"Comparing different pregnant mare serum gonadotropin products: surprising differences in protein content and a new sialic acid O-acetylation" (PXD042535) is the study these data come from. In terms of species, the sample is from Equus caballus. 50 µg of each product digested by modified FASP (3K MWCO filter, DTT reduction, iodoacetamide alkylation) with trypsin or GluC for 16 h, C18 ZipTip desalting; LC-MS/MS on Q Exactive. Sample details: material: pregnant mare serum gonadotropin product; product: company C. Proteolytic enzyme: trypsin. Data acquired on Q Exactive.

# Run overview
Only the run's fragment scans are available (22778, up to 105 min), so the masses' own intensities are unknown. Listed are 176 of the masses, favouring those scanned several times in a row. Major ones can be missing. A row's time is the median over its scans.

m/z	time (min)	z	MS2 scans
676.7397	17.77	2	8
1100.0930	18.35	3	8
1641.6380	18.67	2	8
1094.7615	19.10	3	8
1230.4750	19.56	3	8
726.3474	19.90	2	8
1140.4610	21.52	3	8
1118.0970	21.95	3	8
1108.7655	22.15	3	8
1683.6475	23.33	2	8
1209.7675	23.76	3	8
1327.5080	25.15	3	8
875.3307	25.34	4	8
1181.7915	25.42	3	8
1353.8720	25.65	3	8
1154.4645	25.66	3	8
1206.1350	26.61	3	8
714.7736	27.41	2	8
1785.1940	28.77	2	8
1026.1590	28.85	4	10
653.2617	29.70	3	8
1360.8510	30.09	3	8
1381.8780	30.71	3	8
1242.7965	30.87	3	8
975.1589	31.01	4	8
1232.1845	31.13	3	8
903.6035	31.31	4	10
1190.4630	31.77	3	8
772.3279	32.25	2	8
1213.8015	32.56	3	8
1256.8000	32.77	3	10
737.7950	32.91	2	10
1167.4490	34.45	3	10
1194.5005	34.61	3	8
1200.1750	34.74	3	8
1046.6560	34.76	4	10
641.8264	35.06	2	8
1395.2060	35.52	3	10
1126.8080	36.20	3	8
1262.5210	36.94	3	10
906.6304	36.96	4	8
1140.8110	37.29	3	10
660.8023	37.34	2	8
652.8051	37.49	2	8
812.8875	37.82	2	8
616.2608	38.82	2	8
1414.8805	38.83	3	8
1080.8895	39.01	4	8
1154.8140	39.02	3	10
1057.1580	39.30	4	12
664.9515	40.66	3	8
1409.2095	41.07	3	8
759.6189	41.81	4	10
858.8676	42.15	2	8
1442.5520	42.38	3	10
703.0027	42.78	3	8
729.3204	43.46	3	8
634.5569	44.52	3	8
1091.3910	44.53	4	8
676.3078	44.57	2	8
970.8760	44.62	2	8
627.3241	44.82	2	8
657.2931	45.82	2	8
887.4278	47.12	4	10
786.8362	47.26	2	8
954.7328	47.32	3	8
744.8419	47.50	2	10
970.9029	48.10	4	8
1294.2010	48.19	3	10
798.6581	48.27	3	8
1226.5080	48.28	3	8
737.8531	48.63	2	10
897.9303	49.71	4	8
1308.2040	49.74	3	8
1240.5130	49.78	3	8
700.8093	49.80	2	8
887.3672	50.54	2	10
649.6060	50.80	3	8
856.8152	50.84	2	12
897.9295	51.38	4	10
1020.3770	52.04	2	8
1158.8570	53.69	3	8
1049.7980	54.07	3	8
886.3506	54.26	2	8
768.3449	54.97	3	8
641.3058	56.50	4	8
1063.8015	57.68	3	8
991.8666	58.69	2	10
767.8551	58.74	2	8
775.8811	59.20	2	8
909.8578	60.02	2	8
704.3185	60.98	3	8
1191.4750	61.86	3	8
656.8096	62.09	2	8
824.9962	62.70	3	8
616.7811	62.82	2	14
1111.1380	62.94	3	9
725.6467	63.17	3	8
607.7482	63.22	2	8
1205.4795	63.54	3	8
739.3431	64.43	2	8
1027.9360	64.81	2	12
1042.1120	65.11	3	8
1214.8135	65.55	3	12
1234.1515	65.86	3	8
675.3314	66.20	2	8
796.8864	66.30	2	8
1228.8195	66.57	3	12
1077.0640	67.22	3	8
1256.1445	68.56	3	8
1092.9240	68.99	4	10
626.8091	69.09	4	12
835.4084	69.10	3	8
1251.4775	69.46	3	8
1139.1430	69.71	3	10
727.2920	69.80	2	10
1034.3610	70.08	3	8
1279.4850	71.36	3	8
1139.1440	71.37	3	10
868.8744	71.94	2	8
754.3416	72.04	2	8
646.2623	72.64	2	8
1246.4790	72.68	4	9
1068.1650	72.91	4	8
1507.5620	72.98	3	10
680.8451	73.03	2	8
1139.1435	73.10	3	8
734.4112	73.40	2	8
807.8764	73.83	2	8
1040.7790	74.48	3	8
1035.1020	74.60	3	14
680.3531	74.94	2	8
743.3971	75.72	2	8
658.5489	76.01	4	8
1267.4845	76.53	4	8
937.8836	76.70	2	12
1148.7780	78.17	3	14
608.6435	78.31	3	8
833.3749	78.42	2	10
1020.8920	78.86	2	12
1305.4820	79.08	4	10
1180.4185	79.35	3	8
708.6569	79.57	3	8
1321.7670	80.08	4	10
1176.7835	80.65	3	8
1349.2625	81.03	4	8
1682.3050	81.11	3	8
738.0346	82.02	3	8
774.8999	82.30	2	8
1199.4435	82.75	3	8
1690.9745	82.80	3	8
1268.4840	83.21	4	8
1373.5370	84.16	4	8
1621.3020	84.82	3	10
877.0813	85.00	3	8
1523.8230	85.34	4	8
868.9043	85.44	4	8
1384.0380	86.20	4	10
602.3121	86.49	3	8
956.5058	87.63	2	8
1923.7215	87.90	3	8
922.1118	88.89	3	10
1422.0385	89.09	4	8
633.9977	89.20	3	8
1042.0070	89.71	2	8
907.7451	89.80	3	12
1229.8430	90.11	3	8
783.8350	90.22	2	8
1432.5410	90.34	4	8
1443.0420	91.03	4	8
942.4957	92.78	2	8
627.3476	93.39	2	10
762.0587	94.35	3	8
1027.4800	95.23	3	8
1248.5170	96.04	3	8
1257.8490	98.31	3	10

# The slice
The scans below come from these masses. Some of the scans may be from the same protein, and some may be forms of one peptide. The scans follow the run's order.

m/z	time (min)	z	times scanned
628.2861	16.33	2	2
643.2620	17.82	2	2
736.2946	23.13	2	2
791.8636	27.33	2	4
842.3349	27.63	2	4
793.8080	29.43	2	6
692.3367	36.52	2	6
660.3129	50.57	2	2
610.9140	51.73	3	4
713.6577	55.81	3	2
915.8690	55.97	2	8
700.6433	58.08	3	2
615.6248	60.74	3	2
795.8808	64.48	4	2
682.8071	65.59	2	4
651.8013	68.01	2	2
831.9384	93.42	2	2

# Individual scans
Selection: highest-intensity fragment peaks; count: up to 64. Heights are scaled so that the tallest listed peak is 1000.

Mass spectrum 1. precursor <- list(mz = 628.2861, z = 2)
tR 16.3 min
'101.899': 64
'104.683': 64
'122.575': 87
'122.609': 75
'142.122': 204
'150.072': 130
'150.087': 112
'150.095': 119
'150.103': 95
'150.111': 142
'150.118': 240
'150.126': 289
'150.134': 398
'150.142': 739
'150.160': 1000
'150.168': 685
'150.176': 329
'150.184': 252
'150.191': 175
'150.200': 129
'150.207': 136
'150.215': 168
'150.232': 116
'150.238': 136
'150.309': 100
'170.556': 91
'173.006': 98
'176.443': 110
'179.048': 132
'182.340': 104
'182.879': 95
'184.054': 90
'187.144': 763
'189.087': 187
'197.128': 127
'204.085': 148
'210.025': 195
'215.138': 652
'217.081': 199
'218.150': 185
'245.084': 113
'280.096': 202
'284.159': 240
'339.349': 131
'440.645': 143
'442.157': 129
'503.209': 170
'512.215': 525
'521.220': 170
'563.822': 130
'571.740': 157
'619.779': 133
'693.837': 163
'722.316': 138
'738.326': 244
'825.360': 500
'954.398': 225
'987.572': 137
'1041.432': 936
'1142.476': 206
Peptide call: ITSESTC[+57.0215]C[+57.0215]VAK, probability 0.99
Identified fragments:
| m/z | ion |
|---|---|
| 187.144 | a2 |
| 197.128 | b2-H2O |
| 215.138 | b2 |
| 218.150 | y2 |
| 284.159 | b3-H2O |
| 512.215 | y9-H2O++ |
| 521.220 | y9++ |
| 571.740 | y10++ |
| 738.326 | y6 |
| 825.360 | y7 |
| 954.398 | y8 |
| 1041.432 | y9 |
| 1142.476 | y10 |

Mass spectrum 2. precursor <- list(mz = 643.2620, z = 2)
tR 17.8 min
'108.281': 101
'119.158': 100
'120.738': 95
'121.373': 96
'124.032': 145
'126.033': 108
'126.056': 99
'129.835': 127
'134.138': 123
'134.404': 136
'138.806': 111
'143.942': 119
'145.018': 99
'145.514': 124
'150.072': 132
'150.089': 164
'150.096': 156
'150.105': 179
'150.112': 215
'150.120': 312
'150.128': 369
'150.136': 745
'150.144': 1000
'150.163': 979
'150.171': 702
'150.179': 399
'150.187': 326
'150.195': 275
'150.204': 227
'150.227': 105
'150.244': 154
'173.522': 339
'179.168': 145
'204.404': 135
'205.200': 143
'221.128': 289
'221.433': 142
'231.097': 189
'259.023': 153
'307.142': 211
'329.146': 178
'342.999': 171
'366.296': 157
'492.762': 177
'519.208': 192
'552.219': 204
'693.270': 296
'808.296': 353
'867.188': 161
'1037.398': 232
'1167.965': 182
Peptide call: FTTQDC[+57.0215]PEC[+57.0215]K, probability 0.65; else none of these, probability 0.35
Identified fragments:
| m/z | ion |
|---|---|
| 221.128 | a2 |
| 307.142 | y2 |
| 519.208 | y8++ |
| 693.270 | y5 |
| 808.296 | y6 |
| 1037.398 | y8 |

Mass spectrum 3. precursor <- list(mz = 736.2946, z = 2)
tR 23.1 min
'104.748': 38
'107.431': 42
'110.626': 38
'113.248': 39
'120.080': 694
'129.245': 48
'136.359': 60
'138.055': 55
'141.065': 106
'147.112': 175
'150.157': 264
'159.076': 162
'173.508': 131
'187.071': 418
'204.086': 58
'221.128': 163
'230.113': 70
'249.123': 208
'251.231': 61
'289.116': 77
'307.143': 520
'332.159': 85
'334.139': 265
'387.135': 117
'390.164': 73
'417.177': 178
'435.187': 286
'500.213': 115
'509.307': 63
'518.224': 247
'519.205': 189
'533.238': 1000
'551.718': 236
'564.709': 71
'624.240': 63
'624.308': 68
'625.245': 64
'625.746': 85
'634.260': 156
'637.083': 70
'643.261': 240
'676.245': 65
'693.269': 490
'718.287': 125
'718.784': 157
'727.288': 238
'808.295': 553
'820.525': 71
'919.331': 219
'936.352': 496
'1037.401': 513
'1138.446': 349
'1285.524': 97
Peptide call: GEFTTQDC[+57.0215]PEC[+57.0215]K, probability 0.99
Identified fragments:
| m/z | ion |
|---|---|
| 120.080 | Imm-F |
| 147.112 | y1 |
| 159.076 | a2 |
| 187.071 | b2 |
| 221.128 | internal-FT-CO |
| 230.113 | internal-TQ |
| 249.123 | internal-FT |
| 307.143 | y2 |
| 334.139 | b3 |
| 387.135 | internal-C[+57.0215]PE |
| 417.177 | b4-H2O |
| 435.187 | b4 |
| 518.224 | b5-H2O |
| 519.205 | y8++ |
| 533.238 | y4 |
| 634.260 | y10-H2O++ |
| 643.261 | y10++ |
| 676.245 | y5-NH3 |
| 693.269 | y5 |
| 727.288 | precursor-H2O++ |
| 808.295 | y6 |
| 919.331 | y7-NH3 |
| 936.352 | y7 |
| 1037.401 | y8 |
| 1138.446 | y9 |
| 1285.524 | y10 |

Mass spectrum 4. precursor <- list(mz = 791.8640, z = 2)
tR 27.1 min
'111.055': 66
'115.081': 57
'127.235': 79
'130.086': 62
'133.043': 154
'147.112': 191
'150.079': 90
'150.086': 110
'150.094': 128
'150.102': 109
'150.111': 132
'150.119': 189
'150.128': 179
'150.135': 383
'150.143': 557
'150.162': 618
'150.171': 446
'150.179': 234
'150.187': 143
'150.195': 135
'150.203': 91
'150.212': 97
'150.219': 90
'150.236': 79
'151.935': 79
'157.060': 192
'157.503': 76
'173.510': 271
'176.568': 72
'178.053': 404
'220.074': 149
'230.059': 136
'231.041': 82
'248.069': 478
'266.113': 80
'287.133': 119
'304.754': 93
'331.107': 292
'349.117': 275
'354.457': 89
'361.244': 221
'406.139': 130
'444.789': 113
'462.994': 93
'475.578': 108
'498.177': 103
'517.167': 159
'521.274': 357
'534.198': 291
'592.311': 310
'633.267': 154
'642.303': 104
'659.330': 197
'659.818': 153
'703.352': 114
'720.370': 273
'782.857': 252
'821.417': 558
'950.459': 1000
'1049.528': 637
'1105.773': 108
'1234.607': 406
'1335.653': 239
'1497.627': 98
Peptide call: C[+57.0215]STGQVETQAC[+57.0215]TLK, probability 0.99
Identified fragments:
| m/z | ion |
|---|---|
| 130.086 | y1-NH3 |
| 133.043 | a1 |
| 147.112 | y1 |
| 220.074 | a2 |
| 230.059 | b2-H2O |
| 248.069 | b2 |
| 287.133 | internal-TGQ |
| 331.107 | b3-H2O |
| 349.117 | b3 |
| 361.244 | y3 |
| 406.139 | b4 |
| 517.167 | b5-NH3 |
| 521.274 | y4 |
| 534.198 | b5 |
| 592.311 | y5 |
| 633.267 | b6 |
| 659.330 | y12-H2O++ |
| 659.818 | y12-NH3++ |
| 720.370 | y6 |
| 782.857 | precursor-H2O++ |
| 821.417 | y7 |
| 950.459 | y8 |
| 1049.528 | y9 |
| 1234.607 | y11 |
| 1335.653 | y12 |

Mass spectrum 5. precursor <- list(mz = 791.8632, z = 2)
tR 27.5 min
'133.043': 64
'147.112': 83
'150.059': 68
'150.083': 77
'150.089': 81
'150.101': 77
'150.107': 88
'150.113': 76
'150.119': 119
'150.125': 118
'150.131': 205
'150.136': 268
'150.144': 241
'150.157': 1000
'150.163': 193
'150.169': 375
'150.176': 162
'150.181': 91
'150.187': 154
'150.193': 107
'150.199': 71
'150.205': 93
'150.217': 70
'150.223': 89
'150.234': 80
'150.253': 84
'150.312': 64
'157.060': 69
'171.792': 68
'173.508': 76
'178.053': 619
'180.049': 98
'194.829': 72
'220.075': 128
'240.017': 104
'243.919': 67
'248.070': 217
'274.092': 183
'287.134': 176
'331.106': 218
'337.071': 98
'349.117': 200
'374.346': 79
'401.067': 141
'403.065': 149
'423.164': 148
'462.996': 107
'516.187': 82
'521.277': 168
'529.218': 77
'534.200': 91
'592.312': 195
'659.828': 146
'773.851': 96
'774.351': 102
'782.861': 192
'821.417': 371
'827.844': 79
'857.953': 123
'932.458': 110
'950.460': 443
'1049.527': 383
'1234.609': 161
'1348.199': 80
The same precursor as scan 4 and at about the same time. Shared peaks include that scan's b5, y1, y4, y5, y7, y8, y9 and y11.
Peptide call: C[+57.0215]STGQVETQAC[+57.0215]TLK, probability 0.99
Identified fragments:
| m/z | ion |
|---|---|
| 133.043 | a1 |
| 147.112 | y1 |
| 220.075 | a2 |
| 248.070 | b2 |
| 287.134 | internal-TGQ |
| 331.106 | b3-H2O |
| 349.117 | b3 |
| 516.187 | b5-H2O |
| 521.277 | y4 |
| 534.200 | b5 |
| 592.312 | y5 |
| 782.861 | precursor-H2O++ |
| 821.417 | y7 |
| 932.458 | y8-H2O |
| 950.460 | y8 |
| 1049.527 | y9 |
| 1234.609 | y11 |

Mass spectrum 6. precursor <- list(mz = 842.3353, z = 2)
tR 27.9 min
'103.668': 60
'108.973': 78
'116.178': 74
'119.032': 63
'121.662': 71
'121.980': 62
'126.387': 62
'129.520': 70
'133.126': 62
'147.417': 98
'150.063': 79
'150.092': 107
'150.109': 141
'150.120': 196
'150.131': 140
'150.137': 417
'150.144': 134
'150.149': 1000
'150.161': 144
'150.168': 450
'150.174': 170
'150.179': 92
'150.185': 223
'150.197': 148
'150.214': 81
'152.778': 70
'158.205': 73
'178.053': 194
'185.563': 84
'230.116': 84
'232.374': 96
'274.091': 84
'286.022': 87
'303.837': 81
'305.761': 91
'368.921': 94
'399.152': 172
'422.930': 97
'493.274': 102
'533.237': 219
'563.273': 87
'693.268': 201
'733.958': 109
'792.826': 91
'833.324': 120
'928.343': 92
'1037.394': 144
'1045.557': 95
Compared with scan 3, this peptide measures about 212.08 Da heavier. Shared peaks include that scan's y4, y5 and y8. Shifted by that mass: scan 3's b2 to 399.152 (b4 here).
Peptide call: PDGEFTTQDC[+57.0215]PEC[+57.0215]K, probability 0.80; else none of these, probability 0.20
Identified fragments:
| m/z | ion |
|---|---|
| 399.152 | b4 |
| 533.237 | y4 |
| 693.268 | y5 |
| 833.324 | precursor-H2O++ |
| 1037.394 | y8 |

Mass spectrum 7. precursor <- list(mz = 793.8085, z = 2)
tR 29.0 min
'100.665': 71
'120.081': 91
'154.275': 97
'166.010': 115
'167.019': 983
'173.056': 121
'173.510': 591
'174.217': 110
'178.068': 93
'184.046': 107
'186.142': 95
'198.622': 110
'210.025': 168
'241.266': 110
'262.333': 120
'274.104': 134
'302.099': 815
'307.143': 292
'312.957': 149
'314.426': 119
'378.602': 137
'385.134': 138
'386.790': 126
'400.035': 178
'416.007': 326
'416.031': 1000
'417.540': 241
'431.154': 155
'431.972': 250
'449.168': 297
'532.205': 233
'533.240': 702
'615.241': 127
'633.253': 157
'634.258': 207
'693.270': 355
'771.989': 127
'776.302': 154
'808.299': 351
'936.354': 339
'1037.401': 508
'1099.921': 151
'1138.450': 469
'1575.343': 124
Compared with scan 3, this peptide measures about 115.03 Da heavier. Recurring here: that scan's y2, y4, y5, y6, y7, y8 and y9. Moved by the same mass: that scan's b2 to 302.099 (b3 here), b3 to 449.168 (b4 here).
Peptide call: DGEFTTQDC[+57.0215]PEC[+57.0215]K, probability 0.99
Identified fragments:
| m/z | ion |
|---|---|
| 120.081 | Imm-F |
| 173.056 | b2 |
| 274.104 | a3 |
| 302.099 | b3 |
| 307.143 | y2 |
| 431.154 | b4-H2O |
| 449.168 | b4 |
| 532.205 | b5-H2O |
| 533.240 | y4 |
| 633.253 | b6-H2O |
| 634.258 | y10-H2O++ |
| 693.270 | y5 |
| 808.299 | y6 |
| 936.354 | y7 |
| 1037.401 | y8 |
| 1138.450 | y9 |

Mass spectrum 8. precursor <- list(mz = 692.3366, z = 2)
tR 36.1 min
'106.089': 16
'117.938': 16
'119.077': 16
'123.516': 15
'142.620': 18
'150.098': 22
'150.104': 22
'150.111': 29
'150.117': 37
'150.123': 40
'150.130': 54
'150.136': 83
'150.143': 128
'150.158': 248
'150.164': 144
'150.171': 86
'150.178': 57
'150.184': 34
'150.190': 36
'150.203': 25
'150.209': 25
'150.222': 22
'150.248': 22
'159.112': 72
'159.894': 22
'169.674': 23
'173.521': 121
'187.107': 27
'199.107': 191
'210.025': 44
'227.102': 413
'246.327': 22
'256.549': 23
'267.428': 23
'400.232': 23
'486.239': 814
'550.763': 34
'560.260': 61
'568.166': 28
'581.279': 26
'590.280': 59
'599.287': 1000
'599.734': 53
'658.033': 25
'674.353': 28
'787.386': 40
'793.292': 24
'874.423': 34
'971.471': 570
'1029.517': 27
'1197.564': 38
Peptide call: SVPEPSNLC[+57.0215]QPR, probability 0.99
Identified fragments:
| m/z | ion |
|---|---|
| 159.112 | a2 |
| 187.107 | b2 |
| 199.107 | internal-PE-CO |
| 227.102 | internal-PE |
| 400.232 | y3 |
| 486.239 | y8++ |
| 550.763 | y9++ |
| 560.260 | y4 |
| 590.280 | y10-H2O++ |
| 599.287 | y10++ |
| 787.386 | y6 |
| 874.423 | y7 |
| 971.471 | y8 |
| 1197.564 | y10 |

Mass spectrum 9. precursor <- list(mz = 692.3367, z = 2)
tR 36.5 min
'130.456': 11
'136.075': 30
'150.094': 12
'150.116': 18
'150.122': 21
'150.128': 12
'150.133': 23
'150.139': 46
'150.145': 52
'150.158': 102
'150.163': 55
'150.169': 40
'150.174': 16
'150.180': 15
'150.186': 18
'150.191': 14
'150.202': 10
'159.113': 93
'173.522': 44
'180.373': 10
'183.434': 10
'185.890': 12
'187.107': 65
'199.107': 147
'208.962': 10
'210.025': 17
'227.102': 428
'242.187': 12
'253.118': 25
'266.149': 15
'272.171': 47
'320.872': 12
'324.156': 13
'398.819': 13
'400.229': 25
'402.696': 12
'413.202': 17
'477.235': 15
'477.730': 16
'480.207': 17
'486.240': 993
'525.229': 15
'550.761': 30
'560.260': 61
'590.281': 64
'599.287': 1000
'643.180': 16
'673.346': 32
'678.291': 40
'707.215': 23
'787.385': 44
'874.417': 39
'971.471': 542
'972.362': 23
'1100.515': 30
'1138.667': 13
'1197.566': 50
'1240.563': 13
Same precursor as scan 8 and at about the same time. Recurring here: scan 8's y4, y6, y7, y8, y8++, y9++, y10 and y10++.
Peptide call: SVPEPSNLC[+57.0215]QPR, probability 0.99
Identified fragments:
| m/z | ion |
|---|---|
| 159.113 | a2 |
| 187.107 | b2 |
| 199.107 | internal-PE-CO |
| 227.102 | internal-PE |
| 266.149 | b3-H2O |
| 272.171 | y2 |
| 324.156 | internal-PEP |
| 400.229 | y3 |
| 413.202 | b4 |
| 477.235 | y8-H2O++ |
| 477.730 | y8-NH3++ |
| 486.240 | y8++ |
| 525.229 | internal-PEPSN |
| 550.761 | y9++ |
| 560.260 | y4 |
| 590.281 | y10-H2O++ |
| 599.287 | y10++ |
| 673.346 | y5 |
| 787.385 | y6 |
| 874.417 | y7 |
| 971.471 | y8 |
| 1100.515 | y9 |
| 1197.566 | y10 |

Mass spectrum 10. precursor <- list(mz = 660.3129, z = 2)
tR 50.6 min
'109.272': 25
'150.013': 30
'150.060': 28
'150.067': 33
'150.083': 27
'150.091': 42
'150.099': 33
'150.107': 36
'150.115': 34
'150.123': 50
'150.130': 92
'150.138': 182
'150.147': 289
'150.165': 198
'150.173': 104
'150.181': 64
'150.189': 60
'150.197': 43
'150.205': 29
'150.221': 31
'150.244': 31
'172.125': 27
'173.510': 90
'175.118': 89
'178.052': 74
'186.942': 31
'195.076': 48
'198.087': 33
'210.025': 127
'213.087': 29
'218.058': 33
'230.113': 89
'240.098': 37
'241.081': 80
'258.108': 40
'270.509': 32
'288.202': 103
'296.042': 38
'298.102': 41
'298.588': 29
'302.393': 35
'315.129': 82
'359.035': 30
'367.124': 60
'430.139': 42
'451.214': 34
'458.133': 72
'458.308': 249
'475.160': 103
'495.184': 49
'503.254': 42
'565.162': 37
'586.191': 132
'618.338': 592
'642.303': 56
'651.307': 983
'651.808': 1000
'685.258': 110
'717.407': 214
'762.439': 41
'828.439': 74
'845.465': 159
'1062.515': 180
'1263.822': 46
Peptide call: QEGC[+57.0215]QVC[+57.0215]GLLR, probability 0.99
Identified fragments:
| m/z | ion |
|---|---|
| 175.118 | y1 |
| 218.058 | internal-GC[+57.0215] |
| 230.113 | a2 |
| 240.098 | b2-H2O |
| 241.081 | b2-NH3 |
| 258.108 | b2 |
| 288.202 | y2 |
| 298.102 | b3-NH3 |
| 315.129 | b3 |
| 458.133 | b4-NH3 |
| 458.308 | y4 |
| 475.160 | b4 |
| 503.254 | y8++ |
| 586.191 | b5-NH3 |
| 618.338 | y5 |
| 651.307 | precursor-H2O++ |
| 651.808 | precursor-H2O++ 13C |
| 685.258 | b6-NH3 |
| 717.407 | y6 |
| 828.439 | y7-NH3 |
| 845.465 | y7 |
| 1062.515 | y9 |

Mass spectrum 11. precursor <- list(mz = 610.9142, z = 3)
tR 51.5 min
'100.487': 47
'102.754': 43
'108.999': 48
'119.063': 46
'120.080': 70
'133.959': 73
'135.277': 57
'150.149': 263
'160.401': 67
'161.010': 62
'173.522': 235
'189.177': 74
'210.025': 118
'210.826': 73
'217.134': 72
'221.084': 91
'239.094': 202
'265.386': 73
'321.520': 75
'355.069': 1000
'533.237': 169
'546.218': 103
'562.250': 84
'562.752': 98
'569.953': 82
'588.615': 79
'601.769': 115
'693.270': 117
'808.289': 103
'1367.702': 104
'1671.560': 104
Compared with scan 7, the neutral mass is about 244.12 Da heavier. Shared peaks include that scan's y4, y5 and y6. Shifted by that mass: scan 7's b3 to 546.218 (b5 here).
Peptide call: FPDGEFTTQDC[+57.0215]PEC[+57.0215]K, probability 0.90
Identified fragments:
| m/z | ion |
|---|---|
| 120.080 | Imm-F |
| 217.134 | a2 |
| 533.237 | y4 |
| 546.218 | b5 |
| 693.270 | y5 |
| 808.289 | y6 |

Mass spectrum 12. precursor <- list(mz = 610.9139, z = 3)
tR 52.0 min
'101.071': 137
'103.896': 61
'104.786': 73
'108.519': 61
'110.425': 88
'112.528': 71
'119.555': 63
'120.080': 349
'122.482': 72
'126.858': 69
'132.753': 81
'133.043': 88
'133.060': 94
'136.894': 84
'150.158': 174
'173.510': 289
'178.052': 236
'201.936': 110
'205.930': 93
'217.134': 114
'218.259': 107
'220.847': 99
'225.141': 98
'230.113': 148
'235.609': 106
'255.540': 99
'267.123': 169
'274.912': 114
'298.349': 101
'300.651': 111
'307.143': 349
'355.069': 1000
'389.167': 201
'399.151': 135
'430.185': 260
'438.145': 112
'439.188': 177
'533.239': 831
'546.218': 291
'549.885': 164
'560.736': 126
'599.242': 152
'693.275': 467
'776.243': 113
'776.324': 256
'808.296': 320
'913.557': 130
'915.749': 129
Same precursor as scan 11 and at about the same time. Recurring here: scan 11's b5, y4 and y6.
Peptide call: FPDGEFTTQDC[+57.0215]PEC[+57.0215]K, probability 0.85; else none of these, probability 0.15
Identified fragments:
| m/z | ion |
|---|---|
| 101.071 | Imm-Q |
| 120.080 | Imm-F |
| 133.043 | Imm-C(cam) |
| 217.134 | a2 |
| 267.123 | y4++ |
| 307.143 | y2 |
| 399.151 | internal-PDGE |
| 533.239 | y4 |
| 546.218 | b5 |
| 776.324 | b7-H2O |
| 808.296 | y6 |

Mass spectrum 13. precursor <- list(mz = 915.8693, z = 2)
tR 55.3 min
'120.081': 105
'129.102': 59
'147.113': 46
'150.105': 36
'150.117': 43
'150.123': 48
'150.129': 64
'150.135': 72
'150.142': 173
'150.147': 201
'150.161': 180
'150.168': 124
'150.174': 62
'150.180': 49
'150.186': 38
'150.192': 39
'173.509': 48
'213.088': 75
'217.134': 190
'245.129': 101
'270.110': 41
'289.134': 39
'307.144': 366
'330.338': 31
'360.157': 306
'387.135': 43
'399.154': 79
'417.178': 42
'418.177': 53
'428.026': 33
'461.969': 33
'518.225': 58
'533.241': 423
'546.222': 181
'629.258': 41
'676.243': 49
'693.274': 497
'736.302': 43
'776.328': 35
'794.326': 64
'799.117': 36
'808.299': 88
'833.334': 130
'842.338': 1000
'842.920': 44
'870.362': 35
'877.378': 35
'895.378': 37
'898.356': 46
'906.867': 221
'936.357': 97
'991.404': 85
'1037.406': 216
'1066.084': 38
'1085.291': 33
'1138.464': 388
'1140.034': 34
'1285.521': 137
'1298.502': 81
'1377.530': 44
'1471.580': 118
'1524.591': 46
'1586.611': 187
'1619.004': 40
Same neutral mass as scan 11, in a different charge state, but 4 min later. The peaks in common include scan 11's b5, y4 and y6.
Peptide call: FPDGEFTTQDC[+57.0215]PEC[+57.0215]K, probability 0.99
Identified fragments:
| m/z | ion |
|---|---|
| 120.081 | Imm-F |
| 129.102 | y1-H2O |
| 147.113 | y1 |
| 213.088 | internal-PD |
| 217.134 | a2 |
| 245.129 | b2 |
| 270.110 | internal-PDG |
| 289.134 | y2-H2O |
| 307.144 | y2 |
| 360.157 | b3 |
| 387.135 | internal-C[+57.0215]PE |
| 399.154 | internal-PDGE |
| 417.178 | b4 |
| 418.177 | y3-H2O |
| 518.225 | a5 |
| 533.241 | y4 |
| 546.222 | b5 |
| 676.243 | y5-NH3 |
| 736.302 | y12++ |
| 776.328 | b7-H2O |
| 808.299 | y6 |
| 833.334 | y14-H2O++ |
| 842.338 | y14++ |
| 877.378 | b8-H2O |
| 895.378 | b8 |
| 906.867 | precursor-H2O++ |
| 936.357 | y7 |
| 1037.406 | y8 |
| 1138.464 | b10 |
| 1285.521 | y10 |
| 1298.502 | b11 |
| 1377.530 | b12-H2O |
| 1471.580 | y12 |
| 1524.591 | b13 |
| 1586.611 | y13 |

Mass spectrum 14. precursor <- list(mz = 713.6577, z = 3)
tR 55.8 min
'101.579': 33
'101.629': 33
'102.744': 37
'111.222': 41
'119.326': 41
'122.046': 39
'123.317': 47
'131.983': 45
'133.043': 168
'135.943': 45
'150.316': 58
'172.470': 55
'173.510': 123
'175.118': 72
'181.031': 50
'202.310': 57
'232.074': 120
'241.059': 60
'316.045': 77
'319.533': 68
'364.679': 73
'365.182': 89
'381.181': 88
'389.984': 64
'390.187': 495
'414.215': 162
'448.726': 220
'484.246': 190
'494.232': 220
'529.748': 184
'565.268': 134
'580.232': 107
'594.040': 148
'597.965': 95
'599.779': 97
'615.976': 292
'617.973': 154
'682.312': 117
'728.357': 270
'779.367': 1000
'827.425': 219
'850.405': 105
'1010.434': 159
Peptide call: PGTATSNVVC[+57.0215]AAC[+57.0215]APGTFSDR, probability 0.90
Identified fragments:
| m/z | ion |
|---|---|
| 133.043 | Imm-C(cam) |
| 175.118 | y1 |
| 232.074 | internal-C[+57.0215]A |
| 381.181 | y7-H2O++ |
| 390.187 | y7++ |
| 682.312 | y6 |
| 728.357 | b8 |
| 779.367 | y7 |
| 827.425 | b9 |
| 850.405 | y8 |
| 1010.434 | y9 |

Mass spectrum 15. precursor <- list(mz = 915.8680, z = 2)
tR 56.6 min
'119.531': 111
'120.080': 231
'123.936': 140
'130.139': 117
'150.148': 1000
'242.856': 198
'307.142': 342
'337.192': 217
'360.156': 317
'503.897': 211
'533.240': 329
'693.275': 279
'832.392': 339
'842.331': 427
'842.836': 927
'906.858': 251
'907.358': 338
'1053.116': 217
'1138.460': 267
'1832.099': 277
The same precursor as scan 13. Recurring here: scan 13's b3, b10, y2, y4 and y14++.
Peptide call: FPDGEFTTQDC[+57.0215]PEC[+57.0215]K, probability 0.90
Identified fragments:
| m/z | ion |
|---|---|
| 120.080 | Imm-F |
| 307.142 | y2 |
| 360.156 | b3 |
| 533.240 | y4 |
| 693.275 | b6 |
| 842.331 | y14++ |
| 906.858 | precursor-H2O++ |
| 907.358 | precursor-NH3++ |
| 1138.460 | b10 |

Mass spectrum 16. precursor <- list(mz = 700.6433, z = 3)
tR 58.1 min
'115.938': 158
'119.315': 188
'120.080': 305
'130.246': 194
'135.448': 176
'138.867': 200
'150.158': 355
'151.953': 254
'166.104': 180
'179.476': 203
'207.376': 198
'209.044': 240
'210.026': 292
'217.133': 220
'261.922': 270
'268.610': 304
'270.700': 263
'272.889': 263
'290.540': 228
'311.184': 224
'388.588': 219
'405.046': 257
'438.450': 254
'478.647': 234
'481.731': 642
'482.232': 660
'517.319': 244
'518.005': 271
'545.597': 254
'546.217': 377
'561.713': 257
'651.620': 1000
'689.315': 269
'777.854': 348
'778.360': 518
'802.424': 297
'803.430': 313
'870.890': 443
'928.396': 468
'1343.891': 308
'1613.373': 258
Against scan 13, the neutral mass is about 269.18 Da heavier. Recurring here: that scan's b5. Moved by the same mass, divided by the ion's charge: scan 13's y4 to 802.424 (y6 here), y12++ to 870.890 (y14++ here).
Peptide call: FPDGEFTTQDC[+57.0215]PEC[+57.0215]KLR, probability 0.90
Identified fragments:
| m/z | ion |
|---|---|
| 120.080 | Imm-F |
| 217.133 | a2 |
| 481.731 | y7++ |
| 482.232 | y7++ 13C |
| 546.217 | b5 |
| 651.620 | y16+++ |
| 777.854 | y12++ |
| 778.360 | y12++ 13C |
| 802.424 | y6 |
| 870.890 | y14++ |
| 928.396 | y15++ |

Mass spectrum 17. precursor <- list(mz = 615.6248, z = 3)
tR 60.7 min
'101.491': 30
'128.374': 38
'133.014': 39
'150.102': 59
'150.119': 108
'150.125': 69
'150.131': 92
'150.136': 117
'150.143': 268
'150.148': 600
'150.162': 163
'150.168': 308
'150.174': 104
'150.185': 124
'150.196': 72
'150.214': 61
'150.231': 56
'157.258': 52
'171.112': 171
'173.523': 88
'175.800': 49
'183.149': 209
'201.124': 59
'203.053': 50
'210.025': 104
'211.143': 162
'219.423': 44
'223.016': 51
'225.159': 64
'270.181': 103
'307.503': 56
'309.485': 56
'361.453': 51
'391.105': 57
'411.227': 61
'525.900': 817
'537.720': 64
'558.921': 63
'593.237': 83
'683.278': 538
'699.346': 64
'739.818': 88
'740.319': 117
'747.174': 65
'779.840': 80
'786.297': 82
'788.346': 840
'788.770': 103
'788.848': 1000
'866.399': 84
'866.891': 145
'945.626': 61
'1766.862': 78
Peptide call: LGVPIYQC[+57.0215]KGC[+57.0215]C[+57.0215]FSR, probability 0.99
Identified fragments:
| m/z | ion |
|---|---|
| 171.112 | b2 |
| 270.181 | b3 |
| 525.900 | y12+++ |
| 537.720 | y8++ |
| 558.921 | y13+++ |
| 593.237 | y9-NH3++ |
| 683.278 | y10++ |
| 739.818 | y11++ |
| 740.319 | y11++ 13C |
| 779.840 | y12-NH3++ |
| 786.297 | y6 |
| 788.346 | y12++ |
| 788.848 | y12++ 13C |
| 866.399 | y14++ |

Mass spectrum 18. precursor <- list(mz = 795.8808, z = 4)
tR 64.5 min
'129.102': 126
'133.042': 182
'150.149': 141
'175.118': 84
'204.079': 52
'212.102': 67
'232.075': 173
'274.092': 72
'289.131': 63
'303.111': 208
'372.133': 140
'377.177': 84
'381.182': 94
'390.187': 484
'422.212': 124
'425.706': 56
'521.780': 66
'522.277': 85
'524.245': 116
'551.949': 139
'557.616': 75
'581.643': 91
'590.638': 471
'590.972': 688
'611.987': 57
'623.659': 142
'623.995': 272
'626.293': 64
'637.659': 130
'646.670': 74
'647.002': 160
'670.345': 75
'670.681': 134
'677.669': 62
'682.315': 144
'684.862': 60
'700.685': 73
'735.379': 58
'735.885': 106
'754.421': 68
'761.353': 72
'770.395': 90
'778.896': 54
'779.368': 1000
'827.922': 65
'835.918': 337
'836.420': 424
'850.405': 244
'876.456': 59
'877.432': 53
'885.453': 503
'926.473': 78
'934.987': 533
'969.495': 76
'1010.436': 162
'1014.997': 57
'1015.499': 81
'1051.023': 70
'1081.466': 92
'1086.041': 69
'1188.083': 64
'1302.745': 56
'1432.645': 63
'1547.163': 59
Against scan 14, the neutral mass is about 1041.54 Da heavier. Recurring here: that scan's y1, y6, y7, y7++, y8 and y9.
Peptide call: KC[+57.0215]PPGFGVAKPGTATSNVVC[+57.0215]AAC[+57.0215]APGTFSDR, probability 0.99
Identified fragments:
| m/z | ion |
|---|---|
| 133.042 | Imm-C(cam) |
| 175.118 | y1 |
| 204.079 | internal-C[+57.0215]A-CO |
| 232.075 | internal-C[+57.0215]A |
| 289.131 | b2 |
| 303.111 | internal-C[+57.0215]AA |
| 377.177 | y3 |
| 381.182 | y7-H2O++ |
| 390.187 | y7++ |
| 422.212 | b8++ |
| 425.706 | y8++ |
| 521.780 | b10++ |
| 522.277 | b10++ 13C |
| 524.245 | y4 |
| 557.616 | b17+++ |
| 590.638 | b18+++ |
| 590.972 | b18+++ 13C |
| 623.659 | b19+++ |
| 623.995 | b19+++ 13C |
| 682.315 | y6 |
| 684.862 | b14++ |
| 700.685 | b21+++ |
| 735.379 | b15++ |
| 761.353 | y7-H2O |
| 778.896 | b16++ |
| 779.368 | y7 |
| 835.918 | b17++ |
| 836.420 | b17++ 13C |
| 850.405 | y8 |
| 876.456 | b18-H2O++ |
| 885.453 | b18++ |
| 926.473 | b19-NH3++ |
| 934.987 | b19++ |
| 1010.436 | y9 |
| 1014.997 | b20++ |
| 1015.499 | b20++ 13C |
| 1081.466 | y10 |
| 1086.041 | b22++ |

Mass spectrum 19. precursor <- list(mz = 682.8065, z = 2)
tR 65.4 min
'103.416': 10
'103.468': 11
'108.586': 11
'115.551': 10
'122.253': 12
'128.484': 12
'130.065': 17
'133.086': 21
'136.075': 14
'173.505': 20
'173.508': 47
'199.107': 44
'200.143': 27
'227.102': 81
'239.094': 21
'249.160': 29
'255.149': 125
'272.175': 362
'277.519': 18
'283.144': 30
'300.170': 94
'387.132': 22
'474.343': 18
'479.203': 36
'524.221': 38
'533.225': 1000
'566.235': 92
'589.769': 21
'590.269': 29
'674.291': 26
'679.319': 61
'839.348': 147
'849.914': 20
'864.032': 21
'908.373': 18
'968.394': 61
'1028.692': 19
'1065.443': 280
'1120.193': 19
Peptide call: WLPEC[+57.0215]LSC[+57.0215]GSR, probability 0.99
Identified fragments:
| m/z | ion |
|---|---|
| 199.107 | internal-PE-CO |
| 227.102 | internal-PE |
| 272.175 | a2 |
| 300.170 | b2 |
| 387.132 | internal-PEC[+57.0215] |
| 479.203 | y4 |
| 524.221 | y9-H2O++ |
| 533.225 | y9++ |
| 566.235 | y5 |
| 589.769 | y10++ |
| 590.269 | y10++ 13C |
| 674.291 | precursor-NH3++ |
| 679.319 | y6 |
| 839.348 | y7 |
| 968.394 | y8 |
| 1065.443 | y9 |

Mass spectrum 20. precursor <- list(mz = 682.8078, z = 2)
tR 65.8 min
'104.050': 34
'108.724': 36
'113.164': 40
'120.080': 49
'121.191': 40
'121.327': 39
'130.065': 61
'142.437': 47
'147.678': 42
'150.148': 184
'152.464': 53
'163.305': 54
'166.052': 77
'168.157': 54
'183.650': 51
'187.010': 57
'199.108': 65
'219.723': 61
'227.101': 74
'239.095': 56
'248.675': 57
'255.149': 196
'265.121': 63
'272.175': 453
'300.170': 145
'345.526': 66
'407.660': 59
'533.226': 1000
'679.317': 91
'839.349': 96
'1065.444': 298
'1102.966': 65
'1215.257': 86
Same precursor as scan 19 and at about the same time. The peaks in common include that scan's b2, y6, y7, y9 and y9++.
Peptide call: WLPEC[+57.0215]LSC[+57.0215]GSR, probability 0.60; else none of these, probability 0.40
Identified fragments:
| m/z | ion |
|---|---|
| 199.108 | internal-PE-CO |
| 227.101 | internal-PE |
| 272.175 | a2 |
| 300.170 | b2 |
| 533.226 | y9++ |
| 679.317 | y6 |
| 839.349 | y7 |
| 1065.444 | y9 |

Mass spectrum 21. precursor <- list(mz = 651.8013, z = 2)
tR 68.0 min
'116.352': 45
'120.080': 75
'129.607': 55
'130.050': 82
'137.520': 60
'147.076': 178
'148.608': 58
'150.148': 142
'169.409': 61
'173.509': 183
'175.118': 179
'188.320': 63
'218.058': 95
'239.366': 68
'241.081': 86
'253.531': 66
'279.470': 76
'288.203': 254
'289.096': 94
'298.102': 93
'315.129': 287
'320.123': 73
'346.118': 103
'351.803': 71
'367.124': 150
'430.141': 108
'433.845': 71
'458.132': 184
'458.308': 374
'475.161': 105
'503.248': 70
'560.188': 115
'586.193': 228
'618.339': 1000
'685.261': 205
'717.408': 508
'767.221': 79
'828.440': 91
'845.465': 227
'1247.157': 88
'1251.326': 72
Compared with scan 10, this peptide measures about 17.02 Da lighter. Shared peaks include that scan's y1, y2, y4, y5, y6, y7 and y8++. Shifted by that mass: scan 10's b2 to 241.081, b3 to 298.102, b4 to 458.132.
Peptide call: [-17.0265]-QEGC[+57.0215]QVC[+57.0215]GLLR, probability 0.99
Identified fragments:
| m/z | ion |
|---|---|
| 175.118 | y1 |
| 218.058 | internal-GC[+57.0215] |
| 241.081 | b2 |
| 288.203 | y2 |
| 289.096 | internal-C[+57.0215]Q |
| 298.102 | b3 |
| 346.118 | internal-GC[+57.0215]Q |
| 430.141 | a4 |
| 458.132 | b4 |
| 458.308 | y4 |
| 475.161 | internal-EGC[+57.0215]Q |
| 503.248 | y8++ |
| 586.193 | b5 |
| 618.339 | y5 |
| 685.261 | b6 |
| 717.408 | y6 |
| 828.440 | y7-NH3 |
| 845.465 | y7 |

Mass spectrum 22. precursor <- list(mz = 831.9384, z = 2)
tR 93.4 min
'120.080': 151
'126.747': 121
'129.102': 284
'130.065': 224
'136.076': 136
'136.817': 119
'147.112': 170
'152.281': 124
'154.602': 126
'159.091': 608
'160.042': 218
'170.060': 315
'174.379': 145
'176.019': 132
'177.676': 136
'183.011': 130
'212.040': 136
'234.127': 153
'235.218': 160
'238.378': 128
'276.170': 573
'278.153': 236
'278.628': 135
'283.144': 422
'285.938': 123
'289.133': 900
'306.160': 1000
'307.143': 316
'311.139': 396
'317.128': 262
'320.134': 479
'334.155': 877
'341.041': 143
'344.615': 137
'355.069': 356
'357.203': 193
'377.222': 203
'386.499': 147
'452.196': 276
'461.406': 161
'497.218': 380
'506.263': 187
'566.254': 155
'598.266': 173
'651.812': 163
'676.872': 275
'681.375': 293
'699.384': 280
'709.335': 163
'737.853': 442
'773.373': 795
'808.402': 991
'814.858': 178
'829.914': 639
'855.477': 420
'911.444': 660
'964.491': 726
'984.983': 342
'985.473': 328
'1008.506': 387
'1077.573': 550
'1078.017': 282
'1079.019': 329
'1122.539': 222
Peptide call: YFFKLGVPIYQC[+57.0215]K, probability 0.95
Identified fragments:
| m/z | ion |
|---|---|
| 120.080 | Imm-F |
| 129.102 | y1-H2O |
| 136.076 | Imm-Y |
| 147.112 | y1 |
| 283.144 | a2 |
| 289.133 | y2-H2O |
| 307.143 | y2 |
| 311.139 | b2 |
| 598.266 | y4 |
| 676.872 | y11++ |
| 681.375 | b5-H2O |
| 699.384 | b5 |
| 808.402 | y6 |
| 855.477 | b7 |
| 964.491 | y8 |
| 1077.573 | y9 |

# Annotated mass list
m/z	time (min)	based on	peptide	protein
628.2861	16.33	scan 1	ITSESTC[+57.0215]C[+57.0215]VAK	CGA
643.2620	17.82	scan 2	FTTQDC[+57.0215]PEC[+57.0215]K (uncertain)	CGA, if the peptide is right
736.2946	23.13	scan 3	GEFTTQDC[+57.0215]PEC[+57.0215]K	CGA
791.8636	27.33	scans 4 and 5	C[+57.0215]STGQVETQAC[+57.0215]TLK	TNFRSF1B
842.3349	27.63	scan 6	PDGEFTTQDC[+57.0215]PEC[+57.0215]K (uncertain)	CGA, if the peptide is right
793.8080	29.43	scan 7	DGEFTTQDC[+57.0215]PEC[+57.0215]K	CGA
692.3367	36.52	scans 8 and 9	SVPEPSNLC[+57.0215]QPR	TNFRSF1B
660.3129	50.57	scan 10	QEGC[+57.0215]QVC[+57.0215]GLLR	TNFRSF1B
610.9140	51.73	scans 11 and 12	FPDGEFTTQDC[+57.0215]PEC[+57.0215]K	CGA
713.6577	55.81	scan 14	PGTATSNVVC[+57.0215]AAC[+57.0215]APGTFSDR	TNFRSF1B
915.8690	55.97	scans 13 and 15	FPDGEFTTQDC[+57.0215]PEC[+57.0215]K	CGA
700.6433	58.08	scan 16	FPDGEFTTQDC[+57.0215]PEC[+57.0215]KLR	CGA
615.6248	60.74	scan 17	LGVPIYQC[+57.0215]KGC[+57.0215]C[+57.0215]FSR	CGA
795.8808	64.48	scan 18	KC[+57.0215]PPGFGVAKPGTATSNVVC[+57.0215]AAC[+57.0215]APGTFSDR	TNFRSF1B
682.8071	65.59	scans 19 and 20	WLPEC[+57.0215]LSC[+57.0215]GSR	TNFRSF1B
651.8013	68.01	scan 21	[-17.0265]-QEGC[+57.0215]QVC[+57.0215]GLLR	TNFRSF1B
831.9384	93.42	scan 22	YFFKLGVPIYQC[+57.0215]K	CGA

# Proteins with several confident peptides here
- Scans 1, 3, 7, 11, 12, 13, 15, 16, 17 and 22: 7 peptides of Glycoprotein hormones alpha chain (CGA, P01220). These scans cover residues 25-41, 45-63 and 81-91 of its 120 residues. Scans 2 and 6 may belong here too.
- Scans 4, 5, 8, 9, 10, 14, 18, 19 and 21: 6 peptides of TNF receptor superfamily member 1B (TNFRSF1B, F6PQ32). These scans cover residues 32-43, 89-113 and 131-172 of its 481 residues. Scan 20 may belong here too.